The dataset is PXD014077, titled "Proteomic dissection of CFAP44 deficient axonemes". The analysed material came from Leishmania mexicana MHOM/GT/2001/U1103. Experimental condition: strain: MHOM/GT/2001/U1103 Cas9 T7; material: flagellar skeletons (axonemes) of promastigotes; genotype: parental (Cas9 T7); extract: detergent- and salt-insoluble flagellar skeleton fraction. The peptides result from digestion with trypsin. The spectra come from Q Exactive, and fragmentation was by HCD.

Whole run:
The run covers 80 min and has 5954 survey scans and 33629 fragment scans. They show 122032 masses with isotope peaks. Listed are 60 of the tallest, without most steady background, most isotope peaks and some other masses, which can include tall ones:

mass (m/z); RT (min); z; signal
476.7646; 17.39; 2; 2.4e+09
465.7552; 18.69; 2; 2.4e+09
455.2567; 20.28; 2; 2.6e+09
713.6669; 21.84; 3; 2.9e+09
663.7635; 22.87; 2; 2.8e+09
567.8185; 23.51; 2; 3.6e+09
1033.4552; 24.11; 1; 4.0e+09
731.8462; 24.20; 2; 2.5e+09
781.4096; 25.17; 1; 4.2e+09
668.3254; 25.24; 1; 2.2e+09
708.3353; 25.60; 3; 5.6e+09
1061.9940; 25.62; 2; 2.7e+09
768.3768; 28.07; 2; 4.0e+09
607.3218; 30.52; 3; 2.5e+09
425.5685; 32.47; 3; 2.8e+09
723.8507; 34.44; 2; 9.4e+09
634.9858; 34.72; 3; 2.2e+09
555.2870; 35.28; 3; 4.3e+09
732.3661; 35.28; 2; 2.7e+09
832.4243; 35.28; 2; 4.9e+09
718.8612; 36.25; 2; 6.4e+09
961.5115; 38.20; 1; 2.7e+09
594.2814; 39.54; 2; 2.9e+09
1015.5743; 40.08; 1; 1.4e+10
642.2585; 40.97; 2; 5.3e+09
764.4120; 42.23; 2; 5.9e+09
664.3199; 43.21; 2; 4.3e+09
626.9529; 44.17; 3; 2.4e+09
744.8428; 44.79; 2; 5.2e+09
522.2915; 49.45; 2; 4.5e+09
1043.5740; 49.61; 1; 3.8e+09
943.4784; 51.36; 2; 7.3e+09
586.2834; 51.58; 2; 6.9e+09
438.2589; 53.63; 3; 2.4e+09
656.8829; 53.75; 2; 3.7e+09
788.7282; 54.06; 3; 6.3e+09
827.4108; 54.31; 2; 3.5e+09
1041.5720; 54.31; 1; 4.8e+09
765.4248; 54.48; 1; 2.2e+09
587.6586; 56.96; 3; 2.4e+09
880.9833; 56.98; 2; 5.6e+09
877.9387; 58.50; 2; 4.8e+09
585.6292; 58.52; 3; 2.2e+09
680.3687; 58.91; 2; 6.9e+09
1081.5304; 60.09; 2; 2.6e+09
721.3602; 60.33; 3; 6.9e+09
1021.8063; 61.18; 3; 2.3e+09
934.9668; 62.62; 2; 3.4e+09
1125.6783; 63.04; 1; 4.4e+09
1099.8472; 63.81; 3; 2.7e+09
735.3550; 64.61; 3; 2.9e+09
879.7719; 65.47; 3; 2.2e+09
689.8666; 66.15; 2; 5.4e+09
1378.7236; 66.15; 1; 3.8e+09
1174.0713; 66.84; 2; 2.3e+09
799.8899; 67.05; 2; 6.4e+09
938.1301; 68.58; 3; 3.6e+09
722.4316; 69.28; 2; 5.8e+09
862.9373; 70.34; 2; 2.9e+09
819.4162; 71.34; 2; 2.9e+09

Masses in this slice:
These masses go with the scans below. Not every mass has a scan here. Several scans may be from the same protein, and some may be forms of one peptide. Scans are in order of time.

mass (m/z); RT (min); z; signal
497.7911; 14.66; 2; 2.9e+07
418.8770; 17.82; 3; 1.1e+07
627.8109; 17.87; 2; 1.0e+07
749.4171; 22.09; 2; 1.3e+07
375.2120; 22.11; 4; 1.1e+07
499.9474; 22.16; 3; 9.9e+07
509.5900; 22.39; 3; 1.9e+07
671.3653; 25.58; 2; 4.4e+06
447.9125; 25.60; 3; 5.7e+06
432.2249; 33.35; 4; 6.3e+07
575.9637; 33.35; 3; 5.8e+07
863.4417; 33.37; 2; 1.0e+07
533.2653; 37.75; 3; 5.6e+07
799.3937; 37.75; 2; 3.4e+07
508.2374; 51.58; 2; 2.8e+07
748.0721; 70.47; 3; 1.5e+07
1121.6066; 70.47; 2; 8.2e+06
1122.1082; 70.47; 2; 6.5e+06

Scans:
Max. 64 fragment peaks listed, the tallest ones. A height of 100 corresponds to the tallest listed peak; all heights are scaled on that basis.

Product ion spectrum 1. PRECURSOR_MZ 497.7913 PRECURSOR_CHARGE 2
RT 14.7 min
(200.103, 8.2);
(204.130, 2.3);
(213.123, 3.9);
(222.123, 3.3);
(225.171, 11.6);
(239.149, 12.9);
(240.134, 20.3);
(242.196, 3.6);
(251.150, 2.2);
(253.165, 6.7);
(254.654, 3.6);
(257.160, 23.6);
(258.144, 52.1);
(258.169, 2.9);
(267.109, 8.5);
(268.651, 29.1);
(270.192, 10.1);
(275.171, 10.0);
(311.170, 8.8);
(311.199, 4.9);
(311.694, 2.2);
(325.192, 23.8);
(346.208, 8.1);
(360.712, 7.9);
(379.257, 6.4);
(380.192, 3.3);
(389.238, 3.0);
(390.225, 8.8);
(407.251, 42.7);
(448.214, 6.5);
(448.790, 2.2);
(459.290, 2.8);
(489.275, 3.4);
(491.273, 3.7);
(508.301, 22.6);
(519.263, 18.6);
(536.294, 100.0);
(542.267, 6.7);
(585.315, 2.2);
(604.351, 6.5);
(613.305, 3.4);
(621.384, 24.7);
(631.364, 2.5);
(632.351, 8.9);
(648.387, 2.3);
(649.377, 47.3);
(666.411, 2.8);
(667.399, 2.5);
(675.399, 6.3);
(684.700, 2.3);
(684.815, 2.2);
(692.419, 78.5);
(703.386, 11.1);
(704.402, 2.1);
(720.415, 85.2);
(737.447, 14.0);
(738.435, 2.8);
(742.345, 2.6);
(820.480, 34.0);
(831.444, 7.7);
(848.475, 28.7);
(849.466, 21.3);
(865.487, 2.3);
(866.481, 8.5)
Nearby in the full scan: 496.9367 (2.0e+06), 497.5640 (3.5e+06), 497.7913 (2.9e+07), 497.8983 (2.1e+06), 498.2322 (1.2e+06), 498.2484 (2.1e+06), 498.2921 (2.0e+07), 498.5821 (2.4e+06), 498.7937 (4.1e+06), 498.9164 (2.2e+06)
Possible peptides:
* RLHELAQK (0.99)
From: Uncharacterized protein (LMXM_36_5340, E9ATW8)
Matched peaks: int AQ (200.103); a(2) (242.196); int LH (251.150); b(2)-NH3 (253.165); y(2)-H2O (257.160); y(2)-NH3 (258.144); int HE (267.109); b(4) 2+ (268.651); b(2) (270.192); y(2) (275.171); b(5) 2+ (325.192); y(3) (346.208); b(6) 2+ (360.712); a(3) (379.257); int LHE (380.192); b(3)-H2O (389.238); b(3)-NH3 (390.225); b(3) (407.251); y(4) (459.290); p-NH3 2+ (489.275); a(4) (508.301); b(4)-NH3 (519.263); b(4) (536.294); a(5) (621.384); b(5)-H2O (631.364); b(5)-NH3 (632.351); b(5) (649.377); a(6) (692.419); b(6)-NH3 (703.386); b(6) (720.415); a(7) (820.480); b(7)-NH3 (831.444); b(7) (848.475)

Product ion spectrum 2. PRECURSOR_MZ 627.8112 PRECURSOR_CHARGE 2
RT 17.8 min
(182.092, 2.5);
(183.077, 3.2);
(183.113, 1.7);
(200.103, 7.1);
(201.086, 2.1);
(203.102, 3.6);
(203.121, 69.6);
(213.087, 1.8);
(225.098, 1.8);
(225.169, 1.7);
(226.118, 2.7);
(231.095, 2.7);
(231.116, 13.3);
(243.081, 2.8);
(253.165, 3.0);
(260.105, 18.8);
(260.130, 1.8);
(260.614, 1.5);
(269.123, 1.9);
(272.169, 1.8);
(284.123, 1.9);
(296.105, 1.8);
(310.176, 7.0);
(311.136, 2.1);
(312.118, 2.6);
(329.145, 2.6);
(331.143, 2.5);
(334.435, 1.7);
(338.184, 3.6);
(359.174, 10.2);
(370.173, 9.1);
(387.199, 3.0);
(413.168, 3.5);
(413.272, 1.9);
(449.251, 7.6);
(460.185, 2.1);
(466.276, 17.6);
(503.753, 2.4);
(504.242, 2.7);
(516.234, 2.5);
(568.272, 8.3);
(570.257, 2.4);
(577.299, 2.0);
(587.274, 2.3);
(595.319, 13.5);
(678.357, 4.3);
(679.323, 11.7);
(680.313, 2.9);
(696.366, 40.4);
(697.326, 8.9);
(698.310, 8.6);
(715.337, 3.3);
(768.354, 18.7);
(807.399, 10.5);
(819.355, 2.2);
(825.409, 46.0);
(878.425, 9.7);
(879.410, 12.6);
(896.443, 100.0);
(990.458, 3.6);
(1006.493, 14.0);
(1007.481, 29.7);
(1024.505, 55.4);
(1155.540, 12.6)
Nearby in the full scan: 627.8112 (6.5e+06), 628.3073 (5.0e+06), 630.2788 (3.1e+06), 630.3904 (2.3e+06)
Possible peptides:
* VMQAETERYK (0.99)
From: Uncharacterized protein (LMXM_36_5340, E9ATW8)
Matched peaks: int AE-H2O (183.077); int QA (200.103); int AE (201.086); int ET-CO (203.102); a(2) (203.121); int ET-H2O (213.087); int ET (231.095); b(2) (231.116); int MQ (260.105); y(2) (310.176); int QAE-H2O (311.136); int QAE (329.145); int MQA (331.143); b(3) (359.174); int TER (387.199); y(3)-NH3 (449.251); int MQAE (460.185); y(3) (466.276); y(8)-H2O 2+ (503.753); y(8)-NH3 2+ (504.242); y(4) (595.319); y(5)-H2O (678.357); y(5) (696.366); y(6)-H2O (807.399); y(6) (825.409); y(7) (896.443); y(8)-H2O (1006.493); y(8)-NH3 (1007.481); y(8) (1024.505); y(9) (1155.540)

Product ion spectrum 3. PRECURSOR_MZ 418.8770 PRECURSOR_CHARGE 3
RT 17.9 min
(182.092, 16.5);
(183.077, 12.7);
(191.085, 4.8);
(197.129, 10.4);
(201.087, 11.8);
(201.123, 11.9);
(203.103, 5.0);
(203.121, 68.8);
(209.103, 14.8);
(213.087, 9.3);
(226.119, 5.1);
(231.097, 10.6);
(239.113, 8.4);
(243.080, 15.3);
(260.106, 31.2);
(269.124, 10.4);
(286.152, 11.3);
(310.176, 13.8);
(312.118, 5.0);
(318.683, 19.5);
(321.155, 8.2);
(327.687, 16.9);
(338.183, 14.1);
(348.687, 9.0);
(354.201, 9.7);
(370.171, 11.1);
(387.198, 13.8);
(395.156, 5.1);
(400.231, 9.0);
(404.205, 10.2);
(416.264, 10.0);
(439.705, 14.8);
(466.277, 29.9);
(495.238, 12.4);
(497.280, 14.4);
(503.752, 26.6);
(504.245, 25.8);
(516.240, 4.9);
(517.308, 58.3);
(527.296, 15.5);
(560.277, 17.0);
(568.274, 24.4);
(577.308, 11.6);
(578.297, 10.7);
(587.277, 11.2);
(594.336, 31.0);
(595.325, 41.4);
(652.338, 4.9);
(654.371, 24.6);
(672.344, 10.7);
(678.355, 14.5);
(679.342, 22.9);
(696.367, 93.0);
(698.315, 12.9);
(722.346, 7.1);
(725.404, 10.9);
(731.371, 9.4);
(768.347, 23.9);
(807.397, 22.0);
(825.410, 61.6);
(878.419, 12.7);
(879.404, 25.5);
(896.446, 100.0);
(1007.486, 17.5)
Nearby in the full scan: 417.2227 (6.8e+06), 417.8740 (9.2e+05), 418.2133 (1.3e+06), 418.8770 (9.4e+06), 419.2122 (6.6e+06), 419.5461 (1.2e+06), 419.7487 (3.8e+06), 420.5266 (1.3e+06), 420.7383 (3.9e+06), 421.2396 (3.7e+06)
The same neutral mass as scan 2, at another charge and at about the same time. Shared peaks include scan 2's y(2), y(3), y(4), y(5), y(6) and y(7).
Possible peptides:
* VMQAETERYK (0.99)
From: Uncharacterized protein (LMXM_36_5340, E9ATW8)
Matched peaks: int AE-H2O (183.077); int AE (201.087); int ET-CO (203.103); a(2) (203.121); int ET-H2O (213.087); int ET (231.097); int MQ (260.106); int ER (286.152); y(2) (310.176); y(5) 2+ (348.687); int TER (387.198); y(6)-H2O 2+ (404.205); y(3) (466.277); y(8)-H2O 2+ (503.752); y(8)-NH3 2+ (504.245); int ETER (516.240); y(4)-H2O (577.308); y(4)-NH3 (578.297); y(4) (595.325); y(5)-H2O (678.355); y(5)-NH3 (679.342); y(5) (696.367); y(6)-H2O (807.397); y(6) (825.410); y(7) (896.446); y(8)-NH3 (1007.486)

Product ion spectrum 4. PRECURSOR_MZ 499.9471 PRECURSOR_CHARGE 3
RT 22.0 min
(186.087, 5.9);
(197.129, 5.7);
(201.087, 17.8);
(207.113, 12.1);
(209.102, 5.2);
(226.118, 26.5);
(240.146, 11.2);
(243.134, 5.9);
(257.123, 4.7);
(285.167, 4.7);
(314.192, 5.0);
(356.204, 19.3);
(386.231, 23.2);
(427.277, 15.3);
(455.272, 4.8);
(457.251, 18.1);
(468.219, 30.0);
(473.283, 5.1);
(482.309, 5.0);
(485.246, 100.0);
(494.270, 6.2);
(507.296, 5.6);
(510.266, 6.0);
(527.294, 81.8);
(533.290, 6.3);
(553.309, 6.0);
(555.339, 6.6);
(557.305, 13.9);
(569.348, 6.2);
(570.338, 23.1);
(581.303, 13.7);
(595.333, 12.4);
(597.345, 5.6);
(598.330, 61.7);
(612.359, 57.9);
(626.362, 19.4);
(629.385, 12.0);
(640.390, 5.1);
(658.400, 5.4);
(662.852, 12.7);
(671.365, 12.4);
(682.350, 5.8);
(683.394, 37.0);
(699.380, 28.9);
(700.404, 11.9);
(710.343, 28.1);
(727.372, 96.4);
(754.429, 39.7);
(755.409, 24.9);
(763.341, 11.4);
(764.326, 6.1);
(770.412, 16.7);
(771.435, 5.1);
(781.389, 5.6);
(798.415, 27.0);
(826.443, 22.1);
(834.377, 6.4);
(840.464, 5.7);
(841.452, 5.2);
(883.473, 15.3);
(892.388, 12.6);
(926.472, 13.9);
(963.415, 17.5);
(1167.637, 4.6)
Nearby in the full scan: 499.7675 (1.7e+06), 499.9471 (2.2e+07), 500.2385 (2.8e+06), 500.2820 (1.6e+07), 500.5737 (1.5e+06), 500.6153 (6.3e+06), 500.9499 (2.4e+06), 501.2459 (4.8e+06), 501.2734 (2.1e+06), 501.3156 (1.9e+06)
Possible peptides:
* RQAELEAAGQLRR (0.99)
From: Uncharacterized protein (LMXM_36_5340, E9ATW8)
Matched peaks: int GQ (186.087); int AE (201.087); int EL (243.134); int AGQ (257.123); b(2) (285.167); y(2)-NH3 (314.192); b(3) (356.204); y(7) 2+ (386.231); y(3)-NH3 (427.277); int GQLR (455.272); a(4) (457.251); b(4)-NH3 (468.219); b(4) (485.246); p-NH3 3+ (494.270); y(9) 2+ (507.296); y(4)-NH3 (555.339); a(5) (570.338); b(5)-NH3 (581.303); b(5) (598.330); y(5)-NH3 (612.359); y(5) (629.385); y(12)-NH3 2+ (662.852); y(12) 2+ (671.365); y(6)-NH3 (683.394); a(6) (699.380); b(6)-NH3 (710.343); b(6) (727.372); y(7)-NH3 (754.429); a(7) (770.412); b(7)-NH3 (781.389); b(7) (798.415); y(8)-NH3 (883.473); b(9) (926.472)

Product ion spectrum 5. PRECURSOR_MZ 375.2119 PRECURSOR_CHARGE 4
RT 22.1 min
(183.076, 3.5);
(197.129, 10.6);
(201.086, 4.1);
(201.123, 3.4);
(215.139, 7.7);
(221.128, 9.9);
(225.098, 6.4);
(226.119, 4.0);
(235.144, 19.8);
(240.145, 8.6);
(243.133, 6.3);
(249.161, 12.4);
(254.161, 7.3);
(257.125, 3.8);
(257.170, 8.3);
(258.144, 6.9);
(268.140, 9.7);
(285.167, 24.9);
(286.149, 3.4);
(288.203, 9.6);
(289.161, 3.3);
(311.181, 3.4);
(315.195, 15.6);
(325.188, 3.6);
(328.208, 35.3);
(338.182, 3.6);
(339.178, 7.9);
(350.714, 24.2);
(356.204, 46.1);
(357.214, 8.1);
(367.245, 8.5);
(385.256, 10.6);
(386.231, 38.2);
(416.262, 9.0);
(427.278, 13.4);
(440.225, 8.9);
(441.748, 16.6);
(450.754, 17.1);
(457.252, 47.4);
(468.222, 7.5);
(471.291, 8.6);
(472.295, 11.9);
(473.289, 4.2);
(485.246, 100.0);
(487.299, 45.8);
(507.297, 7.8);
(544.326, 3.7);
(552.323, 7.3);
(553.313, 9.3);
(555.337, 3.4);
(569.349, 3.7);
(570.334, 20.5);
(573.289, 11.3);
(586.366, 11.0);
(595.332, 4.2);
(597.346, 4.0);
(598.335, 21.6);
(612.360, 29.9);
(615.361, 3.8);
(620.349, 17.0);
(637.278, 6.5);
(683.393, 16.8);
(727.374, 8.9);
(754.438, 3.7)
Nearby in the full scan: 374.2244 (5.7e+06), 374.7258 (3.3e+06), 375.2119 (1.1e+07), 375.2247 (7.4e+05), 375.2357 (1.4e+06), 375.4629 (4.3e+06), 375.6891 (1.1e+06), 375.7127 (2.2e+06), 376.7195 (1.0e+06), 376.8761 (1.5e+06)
Same neutral mass as scan 4, in a different charge state and at about the same time. Recurring here: that scan's b(2), b(3), b(4), b(5), b(6), y(7) 2+ and y(9) 2+.
Possible peptides:
* RQAELEAAGQLRR (0.99)
From: Uncharacterized protein (LMXM_36_5340, E9ATW8)
Matched peaks: int AE-H2O (183.076); int AE (201.086); int EL-CO (215.139); int EL (243.133); int AGQ (257.125); a(2) (257.170); b(2)-NH3 (268.140); b(2) (285.167); y(5) 2+ (315.195); a(3) (328.208); b(3)-NH3 (339.178); y(6) 2+ (350.714); b(3) (356.204); y(7) 2+ (386.231); y(3)-NH3 (427.278); y(8)-H2O 2+ (441.748); y(8) 2+ (450.754); a(4) (457.252); b(4)-NH3 (468.222); b(4) (485.246); y(9) 2+ (507.297); y(4)-NH3 (555.337); a(5) (570.334); b(5) (598.335); y(5)-NH3 (612.360); y(6)-NH3 (683.393); b(6) (727.374); y(7)-NH3 (754.438)

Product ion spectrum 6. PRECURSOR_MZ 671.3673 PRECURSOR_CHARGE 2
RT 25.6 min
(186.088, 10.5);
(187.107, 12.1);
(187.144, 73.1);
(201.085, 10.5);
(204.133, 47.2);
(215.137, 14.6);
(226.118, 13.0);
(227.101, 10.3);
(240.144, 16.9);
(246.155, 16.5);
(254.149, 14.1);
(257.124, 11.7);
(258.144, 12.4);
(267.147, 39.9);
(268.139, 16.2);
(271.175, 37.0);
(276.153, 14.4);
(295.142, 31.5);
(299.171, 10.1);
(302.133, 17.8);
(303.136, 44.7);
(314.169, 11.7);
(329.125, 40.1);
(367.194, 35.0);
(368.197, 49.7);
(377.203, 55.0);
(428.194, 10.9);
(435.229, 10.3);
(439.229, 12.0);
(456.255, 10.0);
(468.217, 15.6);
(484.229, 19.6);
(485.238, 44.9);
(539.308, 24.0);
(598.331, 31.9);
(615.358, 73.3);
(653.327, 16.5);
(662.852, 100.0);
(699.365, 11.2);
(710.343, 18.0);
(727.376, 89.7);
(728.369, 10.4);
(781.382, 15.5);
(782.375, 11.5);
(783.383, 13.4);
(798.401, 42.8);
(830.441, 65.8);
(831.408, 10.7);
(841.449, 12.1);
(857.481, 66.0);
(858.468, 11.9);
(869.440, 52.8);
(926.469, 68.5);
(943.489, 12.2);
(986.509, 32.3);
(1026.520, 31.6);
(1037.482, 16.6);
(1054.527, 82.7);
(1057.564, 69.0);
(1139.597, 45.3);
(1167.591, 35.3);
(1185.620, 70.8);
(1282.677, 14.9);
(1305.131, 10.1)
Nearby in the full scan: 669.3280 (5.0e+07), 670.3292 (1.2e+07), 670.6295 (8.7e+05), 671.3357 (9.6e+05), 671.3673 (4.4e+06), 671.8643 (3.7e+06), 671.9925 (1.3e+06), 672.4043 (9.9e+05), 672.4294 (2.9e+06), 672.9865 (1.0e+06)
Relative to scan 5, this peptide measures about 156.10 Da lighter. Shared peaks include scan 5's b(4), b(5) and b(6).
Possible peptides:
* RQAELEAAGQLR (0.99)
From: Uncharacterized protein (LMXM_36_5340, E9ATW8)
Matched peaks: int GQ (186.088); int AE (201.085); int AGQ (257.124); b(2)-NH3 (268.139); y(2)-NH3 (271.175); int GQL (299.171); int AEL (314.169); b(8) 2+ (435.229); y(4)-NH3 (456.255); b(4)-NH3 (468.217); b(4) (485.238); b(5) (598.331); y(6) (615.358); p-NH3 2+ (662.852); b(6)-NH3 (710.343); b(6) (727.376); b(7)-NH3 (781.382); b(7) (798.401); a(8) (841.449); y(8) (857.481); b(8) (869.440); b(9) (926.469); y(9) (986.509); b(10)-NH3 (1037.482); b(10) (1054.527); y(10) (1057.564); b(11) (1167.591); y(11) (1185.620)

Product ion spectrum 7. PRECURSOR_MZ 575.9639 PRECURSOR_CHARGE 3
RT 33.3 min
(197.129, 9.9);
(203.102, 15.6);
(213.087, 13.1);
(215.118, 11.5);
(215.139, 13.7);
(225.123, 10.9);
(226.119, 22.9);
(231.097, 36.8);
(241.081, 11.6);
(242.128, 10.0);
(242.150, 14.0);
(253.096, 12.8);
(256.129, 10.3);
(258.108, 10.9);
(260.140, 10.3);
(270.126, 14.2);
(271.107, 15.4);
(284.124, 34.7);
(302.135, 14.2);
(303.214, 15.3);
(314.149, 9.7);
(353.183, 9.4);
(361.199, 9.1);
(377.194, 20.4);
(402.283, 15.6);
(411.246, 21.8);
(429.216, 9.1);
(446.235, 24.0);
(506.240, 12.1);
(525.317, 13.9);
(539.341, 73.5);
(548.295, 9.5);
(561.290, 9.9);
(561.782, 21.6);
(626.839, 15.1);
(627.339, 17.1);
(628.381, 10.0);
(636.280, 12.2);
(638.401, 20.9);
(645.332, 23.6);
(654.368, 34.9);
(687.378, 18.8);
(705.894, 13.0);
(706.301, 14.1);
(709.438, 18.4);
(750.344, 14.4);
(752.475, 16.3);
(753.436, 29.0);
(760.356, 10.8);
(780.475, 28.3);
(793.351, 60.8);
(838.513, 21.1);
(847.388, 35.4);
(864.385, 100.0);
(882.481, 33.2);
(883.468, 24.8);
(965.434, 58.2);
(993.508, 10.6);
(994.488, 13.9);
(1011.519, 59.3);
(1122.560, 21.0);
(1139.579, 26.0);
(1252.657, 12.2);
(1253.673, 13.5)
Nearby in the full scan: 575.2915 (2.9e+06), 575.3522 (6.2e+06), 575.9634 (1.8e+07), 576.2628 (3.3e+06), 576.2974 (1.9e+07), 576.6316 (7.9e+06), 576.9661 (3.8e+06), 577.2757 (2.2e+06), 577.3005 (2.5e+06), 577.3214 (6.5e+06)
Possible peptides:
* ATATELQEEVDHVRK (0.99)
From: Uncharacterized protein (LMXM_36_5340, E9ATW8)
Matched peaks: b(3)-H2O (226.119); int ATE-H2O (284.124); int ATE (302.135); y(2) (303.214); y(3) (402.283); y(4) (539.341); y(9)-H2O 2+ (561.290); y(9)-NH3 2+ (561.782); y(10) 2+ (626.839); y(10) 2+ M+1 (627.339); y(5) (654.368); y(6) (753.436); y(7) (882.481); y(8)-H2O (993.508); y(8)-NH3 (994.488); y(8) (1011.519); y(9)-NH3 (1122.560); y(9) (1139.579); y(10) (1252.657)
Likely also present: WTASEAEAMR, charge 2, m/z 576.26; its peaks: y(3) (377.194); y(4) (506.240); y(7) (793.351); y(8) (864.385); y(9) (965.434)

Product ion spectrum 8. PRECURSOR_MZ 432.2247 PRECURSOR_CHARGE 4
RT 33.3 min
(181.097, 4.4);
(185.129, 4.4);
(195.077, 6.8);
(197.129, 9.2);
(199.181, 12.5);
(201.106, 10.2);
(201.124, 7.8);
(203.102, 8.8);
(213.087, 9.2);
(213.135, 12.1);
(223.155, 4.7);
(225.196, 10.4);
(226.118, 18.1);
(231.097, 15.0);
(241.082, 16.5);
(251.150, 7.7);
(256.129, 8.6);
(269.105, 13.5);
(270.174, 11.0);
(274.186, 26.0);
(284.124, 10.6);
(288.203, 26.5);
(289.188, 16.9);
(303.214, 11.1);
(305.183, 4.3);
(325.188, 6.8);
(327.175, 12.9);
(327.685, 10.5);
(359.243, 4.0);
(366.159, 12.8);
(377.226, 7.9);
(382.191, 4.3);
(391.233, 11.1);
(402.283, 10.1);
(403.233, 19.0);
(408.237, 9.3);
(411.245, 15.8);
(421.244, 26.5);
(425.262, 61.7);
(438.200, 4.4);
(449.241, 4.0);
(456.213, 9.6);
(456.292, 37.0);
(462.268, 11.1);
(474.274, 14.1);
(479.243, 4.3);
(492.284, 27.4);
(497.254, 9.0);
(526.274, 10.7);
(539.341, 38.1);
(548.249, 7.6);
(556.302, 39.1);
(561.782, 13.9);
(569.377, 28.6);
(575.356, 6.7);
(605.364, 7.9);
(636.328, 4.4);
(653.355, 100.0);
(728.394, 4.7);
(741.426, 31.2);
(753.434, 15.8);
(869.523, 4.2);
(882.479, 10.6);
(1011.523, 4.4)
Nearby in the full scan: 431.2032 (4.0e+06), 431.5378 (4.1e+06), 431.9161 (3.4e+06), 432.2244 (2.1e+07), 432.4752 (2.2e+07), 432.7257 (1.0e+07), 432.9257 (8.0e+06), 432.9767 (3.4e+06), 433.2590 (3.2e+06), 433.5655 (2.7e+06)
Same neutral mass as scan 7, in a different charge state and at about the same time. Recurring here: that scan's y(2), y(3), y(4), y(6), y(7) and y(8).
Possible peptides:
* ATATELQEEVDHVRK (0.99)
From: Uncharacterized protein (LMXM_36_5340, E9ATW8)
Matched peaks: b(3)-H2O (226.118); y(4) 2+ (270.174); y(2) (303.214); y(5) 2+ (327.685); y(6) 2+ (377.226); y(3) (402.283); b(5)-H2O (456.213); y(8)-H2O 2+ (497.254); y(4) (539.341); y(9)-NH3 2+ (561.782); y(6) (753.434); y(7) (882.479); y(8) (1011.523)
Likely also present: ILSNKGDIPIAR, charge 3, m/z 432.93; its peaks: y(4) (456.292); y(5) (569.377); b(7) (728.394); y(7) (741.426); y(8) (869.523)

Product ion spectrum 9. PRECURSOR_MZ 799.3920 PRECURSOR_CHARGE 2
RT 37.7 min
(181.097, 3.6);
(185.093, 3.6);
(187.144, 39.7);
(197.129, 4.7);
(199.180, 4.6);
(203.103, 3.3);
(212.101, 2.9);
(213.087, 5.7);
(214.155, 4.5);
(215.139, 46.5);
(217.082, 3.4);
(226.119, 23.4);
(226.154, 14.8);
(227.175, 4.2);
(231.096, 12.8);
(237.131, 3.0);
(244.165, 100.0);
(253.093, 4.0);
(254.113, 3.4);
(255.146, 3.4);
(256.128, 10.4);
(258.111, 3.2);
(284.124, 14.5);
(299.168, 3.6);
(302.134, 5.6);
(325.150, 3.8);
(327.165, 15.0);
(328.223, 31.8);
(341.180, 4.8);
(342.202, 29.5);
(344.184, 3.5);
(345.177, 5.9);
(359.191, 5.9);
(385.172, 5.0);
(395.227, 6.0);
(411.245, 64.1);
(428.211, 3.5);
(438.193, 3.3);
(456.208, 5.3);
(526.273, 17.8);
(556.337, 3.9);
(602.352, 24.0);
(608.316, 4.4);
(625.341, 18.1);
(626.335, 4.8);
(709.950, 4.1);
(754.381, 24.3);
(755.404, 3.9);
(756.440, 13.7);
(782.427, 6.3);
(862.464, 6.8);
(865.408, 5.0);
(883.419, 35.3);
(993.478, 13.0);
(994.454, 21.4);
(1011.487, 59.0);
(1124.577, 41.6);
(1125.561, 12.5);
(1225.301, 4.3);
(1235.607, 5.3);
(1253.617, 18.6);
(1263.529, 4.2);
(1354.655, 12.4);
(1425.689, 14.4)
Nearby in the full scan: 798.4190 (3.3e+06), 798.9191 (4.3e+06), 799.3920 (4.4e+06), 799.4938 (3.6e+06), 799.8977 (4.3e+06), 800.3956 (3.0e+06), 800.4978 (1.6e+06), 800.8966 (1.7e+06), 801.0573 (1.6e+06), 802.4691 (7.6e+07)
Against scan 8, this peptide measures about 128.10 Da lighter. Shifted by that mass: scan 8's y(4) to 411.245 (y(3) here), y(6) to 625.341 (y(5) here), y(7) to 754.381 (y(6) here), y(8) to 883.419 (y(7) here).
Possible peptides:
* ATATELQEEVDHVR (0.99)
From: Uncharacterized protein (LMXM_36_5340, E9ATW8)
Matched peaks: int TE-CO (203.103); int TE-H2O (213.087); b(3)-H2O (226.119); int TE (231.096); int DH (253.093); int ATE-H2O (284.124); int ATE (302.134); b(4)-H2O (327.165); int TEL (344.184); b(4) (345.177); y(3) (411.245); b(5)-H2O (456.208); y(4) (526.273); y(5)-NH3 (608.316); y(5) (625.341); y(6) (754.381); y(7)-H2O (865.408); y(7) (883.419); y(8)-H2O (993.478); y(8)-NH3 (994.454); y(8) (1011.487); y(9) (1124.577); y(10)-H2O (1235.607); y(10) (1253.617); y(11) (1354.655); y(12) (1425.689)

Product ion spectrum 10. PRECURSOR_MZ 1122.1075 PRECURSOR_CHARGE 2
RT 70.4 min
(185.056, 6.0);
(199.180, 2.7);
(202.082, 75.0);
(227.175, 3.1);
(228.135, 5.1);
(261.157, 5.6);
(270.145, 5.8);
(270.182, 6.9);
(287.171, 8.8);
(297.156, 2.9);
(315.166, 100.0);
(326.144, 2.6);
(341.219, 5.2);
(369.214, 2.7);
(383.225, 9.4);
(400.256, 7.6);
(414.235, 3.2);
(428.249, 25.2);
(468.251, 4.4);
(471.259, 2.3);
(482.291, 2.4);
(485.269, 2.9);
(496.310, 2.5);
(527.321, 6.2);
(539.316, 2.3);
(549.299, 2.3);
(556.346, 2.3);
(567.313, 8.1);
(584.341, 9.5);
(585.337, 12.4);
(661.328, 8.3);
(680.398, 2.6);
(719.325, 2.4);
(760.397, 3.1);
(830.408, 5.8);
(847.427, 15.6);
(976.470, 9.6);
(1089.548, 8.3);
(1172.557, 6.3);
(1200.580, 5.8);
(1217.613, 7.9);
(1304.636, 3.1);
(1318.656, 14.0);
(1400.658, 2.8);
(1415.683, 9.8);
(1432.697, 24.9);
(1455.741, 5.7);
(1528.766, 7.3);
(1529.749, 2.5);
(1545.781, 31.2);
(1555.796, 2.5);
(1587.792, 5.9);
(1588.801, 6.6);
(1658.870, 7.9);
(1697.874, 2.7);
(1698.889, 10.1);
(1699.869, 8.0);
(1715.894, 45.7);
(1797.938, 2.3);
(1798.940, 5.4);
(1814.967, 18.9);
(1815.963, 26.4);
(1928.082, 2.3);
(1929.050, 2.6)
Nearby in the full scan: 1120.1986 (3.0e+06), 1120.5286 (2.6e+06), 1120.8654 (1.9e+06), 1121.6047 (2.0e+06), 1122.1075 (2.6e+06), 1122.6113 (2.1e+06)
Possible peptides:
* SNLLVGILNTQLESVREDNK isolated at M+1 (0.99)
From: Uncharacterized protein (LMXM_36_5340, E9ATW8)
Matched peaks: b(2)-NH3 (185.056); int LL-CO (199.180); b(2) (202.082); int LL (227.175); int NL (228.135); y(2) (261.157); int LVG (270.182); a(3) (287.171); b(3)-H2O (297.156); b(3) (315.166); int NLL (341.219); a(4) (400.256); b(4) (428.249); b(5) (527.321); a(6) (556.346); b(6)-NH3 (567.313); b(6) (584.341); y(5) (661.328); b(7)-NH3 (680.398); y(6) (760.397); y(7)-NH3 (830.408); y(7) (847.427); y(8) (976.470); y(9) (1089.548); y(10)-NH3 (1200.580); y(10) (1217.613); y(11) (1318.656); y(12)-NH3 (1415.683); y(12) (1432.697); y(13)-NH3 (1528.766); y(13) (1545.781); y(14) (1658.870); y(15)-H2O (1697.874); y(15)-NH3 (1698.889); y(15) (1715.894); y(16)-NH3 (1797.938); y(16)-NH3 M+1 (1798.940); y(16) (1814.967); y(16) M+1 (1815.963); y(17) (1928.082)

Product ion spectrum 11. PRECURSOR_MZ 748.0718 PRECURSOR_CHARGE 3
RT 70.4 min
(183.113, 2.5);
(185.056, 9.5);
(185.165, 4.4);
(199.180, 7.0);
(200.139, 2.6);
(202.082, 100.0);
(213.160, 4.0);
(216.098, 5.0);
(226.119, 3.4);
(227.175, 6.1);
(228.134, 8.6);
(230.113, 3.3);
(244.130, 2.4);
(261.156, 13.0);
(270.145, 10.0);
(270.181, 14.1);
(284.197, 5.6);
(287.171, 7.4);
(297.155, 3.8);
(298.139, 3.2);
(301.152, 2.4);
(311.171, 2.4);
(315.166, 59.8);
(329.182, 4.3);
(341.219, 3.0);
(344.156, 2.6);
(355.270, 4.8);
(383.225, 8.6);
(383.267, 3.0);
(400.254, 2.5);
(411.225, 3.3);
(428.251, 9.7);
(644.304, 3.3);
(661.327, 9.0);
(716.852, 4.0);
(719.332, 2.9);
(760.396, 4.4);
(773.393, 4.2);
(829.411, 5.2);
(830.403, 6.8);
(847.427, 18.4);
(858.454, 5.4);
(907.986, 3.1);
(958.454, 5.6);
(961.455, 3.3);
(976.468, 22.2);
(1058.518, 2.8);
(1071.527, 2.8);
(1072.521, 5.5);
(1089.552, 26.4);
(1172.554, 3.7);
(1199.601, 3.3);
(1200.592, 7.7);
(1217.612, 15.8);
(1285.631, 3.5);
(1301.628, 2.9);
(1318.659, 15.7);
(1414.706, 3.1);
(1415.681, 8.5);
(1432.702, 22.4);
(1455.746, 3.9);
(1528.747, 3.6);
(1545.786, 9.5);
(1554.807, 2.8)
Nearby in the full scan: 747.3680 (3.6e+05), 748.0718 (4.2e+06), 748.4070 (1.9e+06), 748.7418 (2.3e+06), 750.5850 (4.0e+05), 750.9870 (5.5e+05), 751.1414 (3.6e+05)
Possible peptides:
* SNLLVGILNTQLESVREDNK (0.99)
From: Uncharacterized protein (LMXM_36_5340, E9ATW8)
Matched peaks: b(2)-NH3 (185.056); int LV-CO (185.165); int LL-CO (199.180); int NL-CO (200.139); b(2) (202.082); int LV (213.160); int NT (216.098); int LL (227.175); int NL (228.134); int TQ (230.113); y(2)-NH3 (244.130); y(2) (261.156); int LVG (270.181); int GIL (284.197); a(3) (287.171); b(3)-H2O (297.155); b(3)-NH3 (298.139); int LNT-H2O (311.171); b(3) (315.166); int LNT (329.182); int NLL (341.219); int NTQ (344.156); int LLVG (383.267); a(4) (400.254); b(4)-NH3 (411.225); b(4) (428.251); y(5)-NH3 (644.304); y(5) (661.327); y(12) 2+ (716.852); y(6) (760.396); y(13) 2+ (773.393); y(7)-H2O (829.411); y(7)-NH3 (830.403); y(7) (847.427); y(15) 2+ (858.454); y(16) 2+ (907.986); y(8)-H2O (958.454); y(8) (976.468); y(9)-NH3 (1072.521); y(9) (1089.552); y(10)-H2O (1199.601); y(10)-NH3 (1200.592); y(10) (1217.612); y(11)-NH3 (1301.628); y(11) (1318.659); y(12)-NH3 (1415.681); y(12) (1432.702); y(13)-NH3 (1528.747); y(13) (1545.786)

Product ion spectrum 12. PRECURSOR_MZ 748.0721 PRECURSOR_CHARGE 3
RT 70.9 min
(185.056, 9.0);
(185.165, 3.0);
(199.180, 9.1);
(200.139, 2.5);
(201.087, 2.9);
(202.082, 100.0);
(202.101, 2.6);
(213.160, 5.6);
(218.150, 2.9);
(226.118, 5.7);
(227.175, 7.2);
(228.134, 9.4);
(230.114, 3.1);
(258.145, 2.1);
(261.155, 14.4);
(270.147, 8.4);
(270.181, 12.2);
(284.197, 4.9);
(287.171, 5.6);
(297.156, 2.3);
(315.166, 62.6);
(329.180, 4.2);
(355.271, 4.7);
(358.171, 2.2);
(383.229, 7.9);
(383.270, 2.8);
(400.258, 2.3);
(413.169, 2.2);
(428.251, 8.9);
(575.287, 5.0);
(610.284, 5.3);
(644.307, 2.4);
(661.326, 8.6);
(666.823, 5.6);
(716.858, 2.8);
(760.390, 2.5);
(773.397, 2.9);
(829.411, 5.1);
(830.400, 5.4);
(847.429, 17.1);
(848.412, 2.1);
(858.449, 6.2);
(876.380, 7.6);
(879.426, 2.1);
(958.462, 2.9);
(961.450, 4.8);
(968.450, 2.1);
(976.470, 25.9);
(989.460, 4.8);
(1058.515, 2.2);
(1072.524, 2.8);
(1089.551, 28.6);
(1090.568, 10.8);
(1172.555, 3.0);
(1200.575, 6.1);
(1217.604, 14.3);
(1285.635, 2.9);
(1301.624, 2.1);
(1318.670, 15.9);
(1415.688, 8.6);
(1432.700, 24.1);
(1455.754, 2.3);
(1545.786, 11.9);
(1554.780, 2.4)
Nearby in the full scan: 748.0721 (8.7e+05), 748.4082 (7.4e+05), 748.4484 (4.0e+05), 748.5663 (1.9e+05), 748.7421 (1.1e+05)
Same precursor as scan 11 and at about the same time. The peaks in common include scan 11's y(9), y(10), y(11), y(12), y(12) 2+, y(13), y(13) 2+ and y(15) 2+.
Possible peptides:
* SNLLVGILNTQLESVREDNK (0.99)
From: Uncharacterized protein (LMXM_36_5340, E9ATW8)
Matched peaks: b(2)-NH3 (185.056); int LV-CO (185.165); int LL-CO (199.180); int NL-CO (200.139); b(2) (202.082); int LV (213.160); int LL (227.175); int NL (228.134); int TQ (230.114); y(2) (261.155); int LVG (270.181); int GIL (284.197); a(3) (287.171); b(3)-H2O (297.156); b(3) (315.166); int LNT (329.180); y(3)-H2O (358.171); a(4) (400.258); b(4) (428.251); y(5) (661.326); y(12) 2+ (716.858); y(6) (760.390); y(13) 2+ (773.397); y(7)-H2O (829.411); y(7)-NH3 (830.400); y(7) (847.429); y(15) 2+ (858.449); y(8)-H2O (958.462); y(8) (976.470); y(9)-NH3 (1072.524); y(9) (1089.551); y(10)-NH3 (1200.575); y(10) (1217.604); y(11)-NH3 (1301.624); y(11) (1318.670); y(12) (1432.700); y(13) (1545.786)

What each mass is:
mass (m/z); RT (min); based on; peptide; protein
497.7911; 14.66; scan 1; RLHELAQK; Uncharacterized protein (E9ATW8)
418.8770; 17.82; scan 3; VMQAETERYK; Uncharacterized protein (E9ATW8)
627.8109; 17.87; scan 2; VMQAETERYK; Uncharacterized protein (E9ATW8)
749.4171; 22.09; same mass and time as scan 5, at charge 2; RQAELEAAGQLRR; Uncharacterized protein (E9ATW8)
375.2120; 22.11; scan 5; RQAELEAAGQLRR; Uncharacterized protein (E9ATW8)
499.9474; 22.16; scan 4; RQAELEAAGQLRR; Uncharacterized protein (E9ATW8)
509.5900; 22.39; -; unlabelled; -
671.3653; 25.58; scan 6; RQAELEAAGQLR; Uncharacterized protein (E9ATW8)
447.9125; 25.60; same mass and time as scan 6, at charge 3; RQAELEAAGQLR; Uncharacterized protein (E9ATW8)
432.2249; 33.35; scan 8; ATATELQEEVDHVRK; Uncharacterized protein (E9ATW8)
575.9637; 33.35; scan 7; ATATELQEEVDHVRK; Uncharacterized protein (E9ATW8)
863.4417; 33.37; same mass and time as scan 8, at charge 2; ATATELQEEVDHVRK; Uncharacterized protein (E9ATW8)
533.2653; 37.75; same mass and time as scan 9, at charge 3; ATATELQEEVDHVR; Uncharacterized protein (E9ATW8)
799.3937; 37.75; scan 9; ATATELQEEVDHVR; Uncharacterized protein (E9ATW8)
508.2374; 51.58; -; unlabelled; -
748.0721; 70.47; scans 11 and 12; SNLLVGILNTQLESVREDNK; Uncharacterized protein (E9ATW8)
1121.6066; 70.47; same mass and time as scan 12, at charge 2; SNLLVGILNTQLESVREDNK; Uncharacterized protein (E9ATW8)
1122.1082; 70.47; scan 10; SNLLVGILNTQLESVREDNK isolated at M+1; Uncharacterized protein (E9ATW8)

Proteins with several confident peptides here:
- Scans 1, 2, 3, 4, 5, 6, 7, 8, 9, 10, 11 and 12: 7 peptides of Uncharacterized protein (LMXM_36_5340, E9ATW8). These scans cover residues 229-253 and 258-298 of its 863 residues.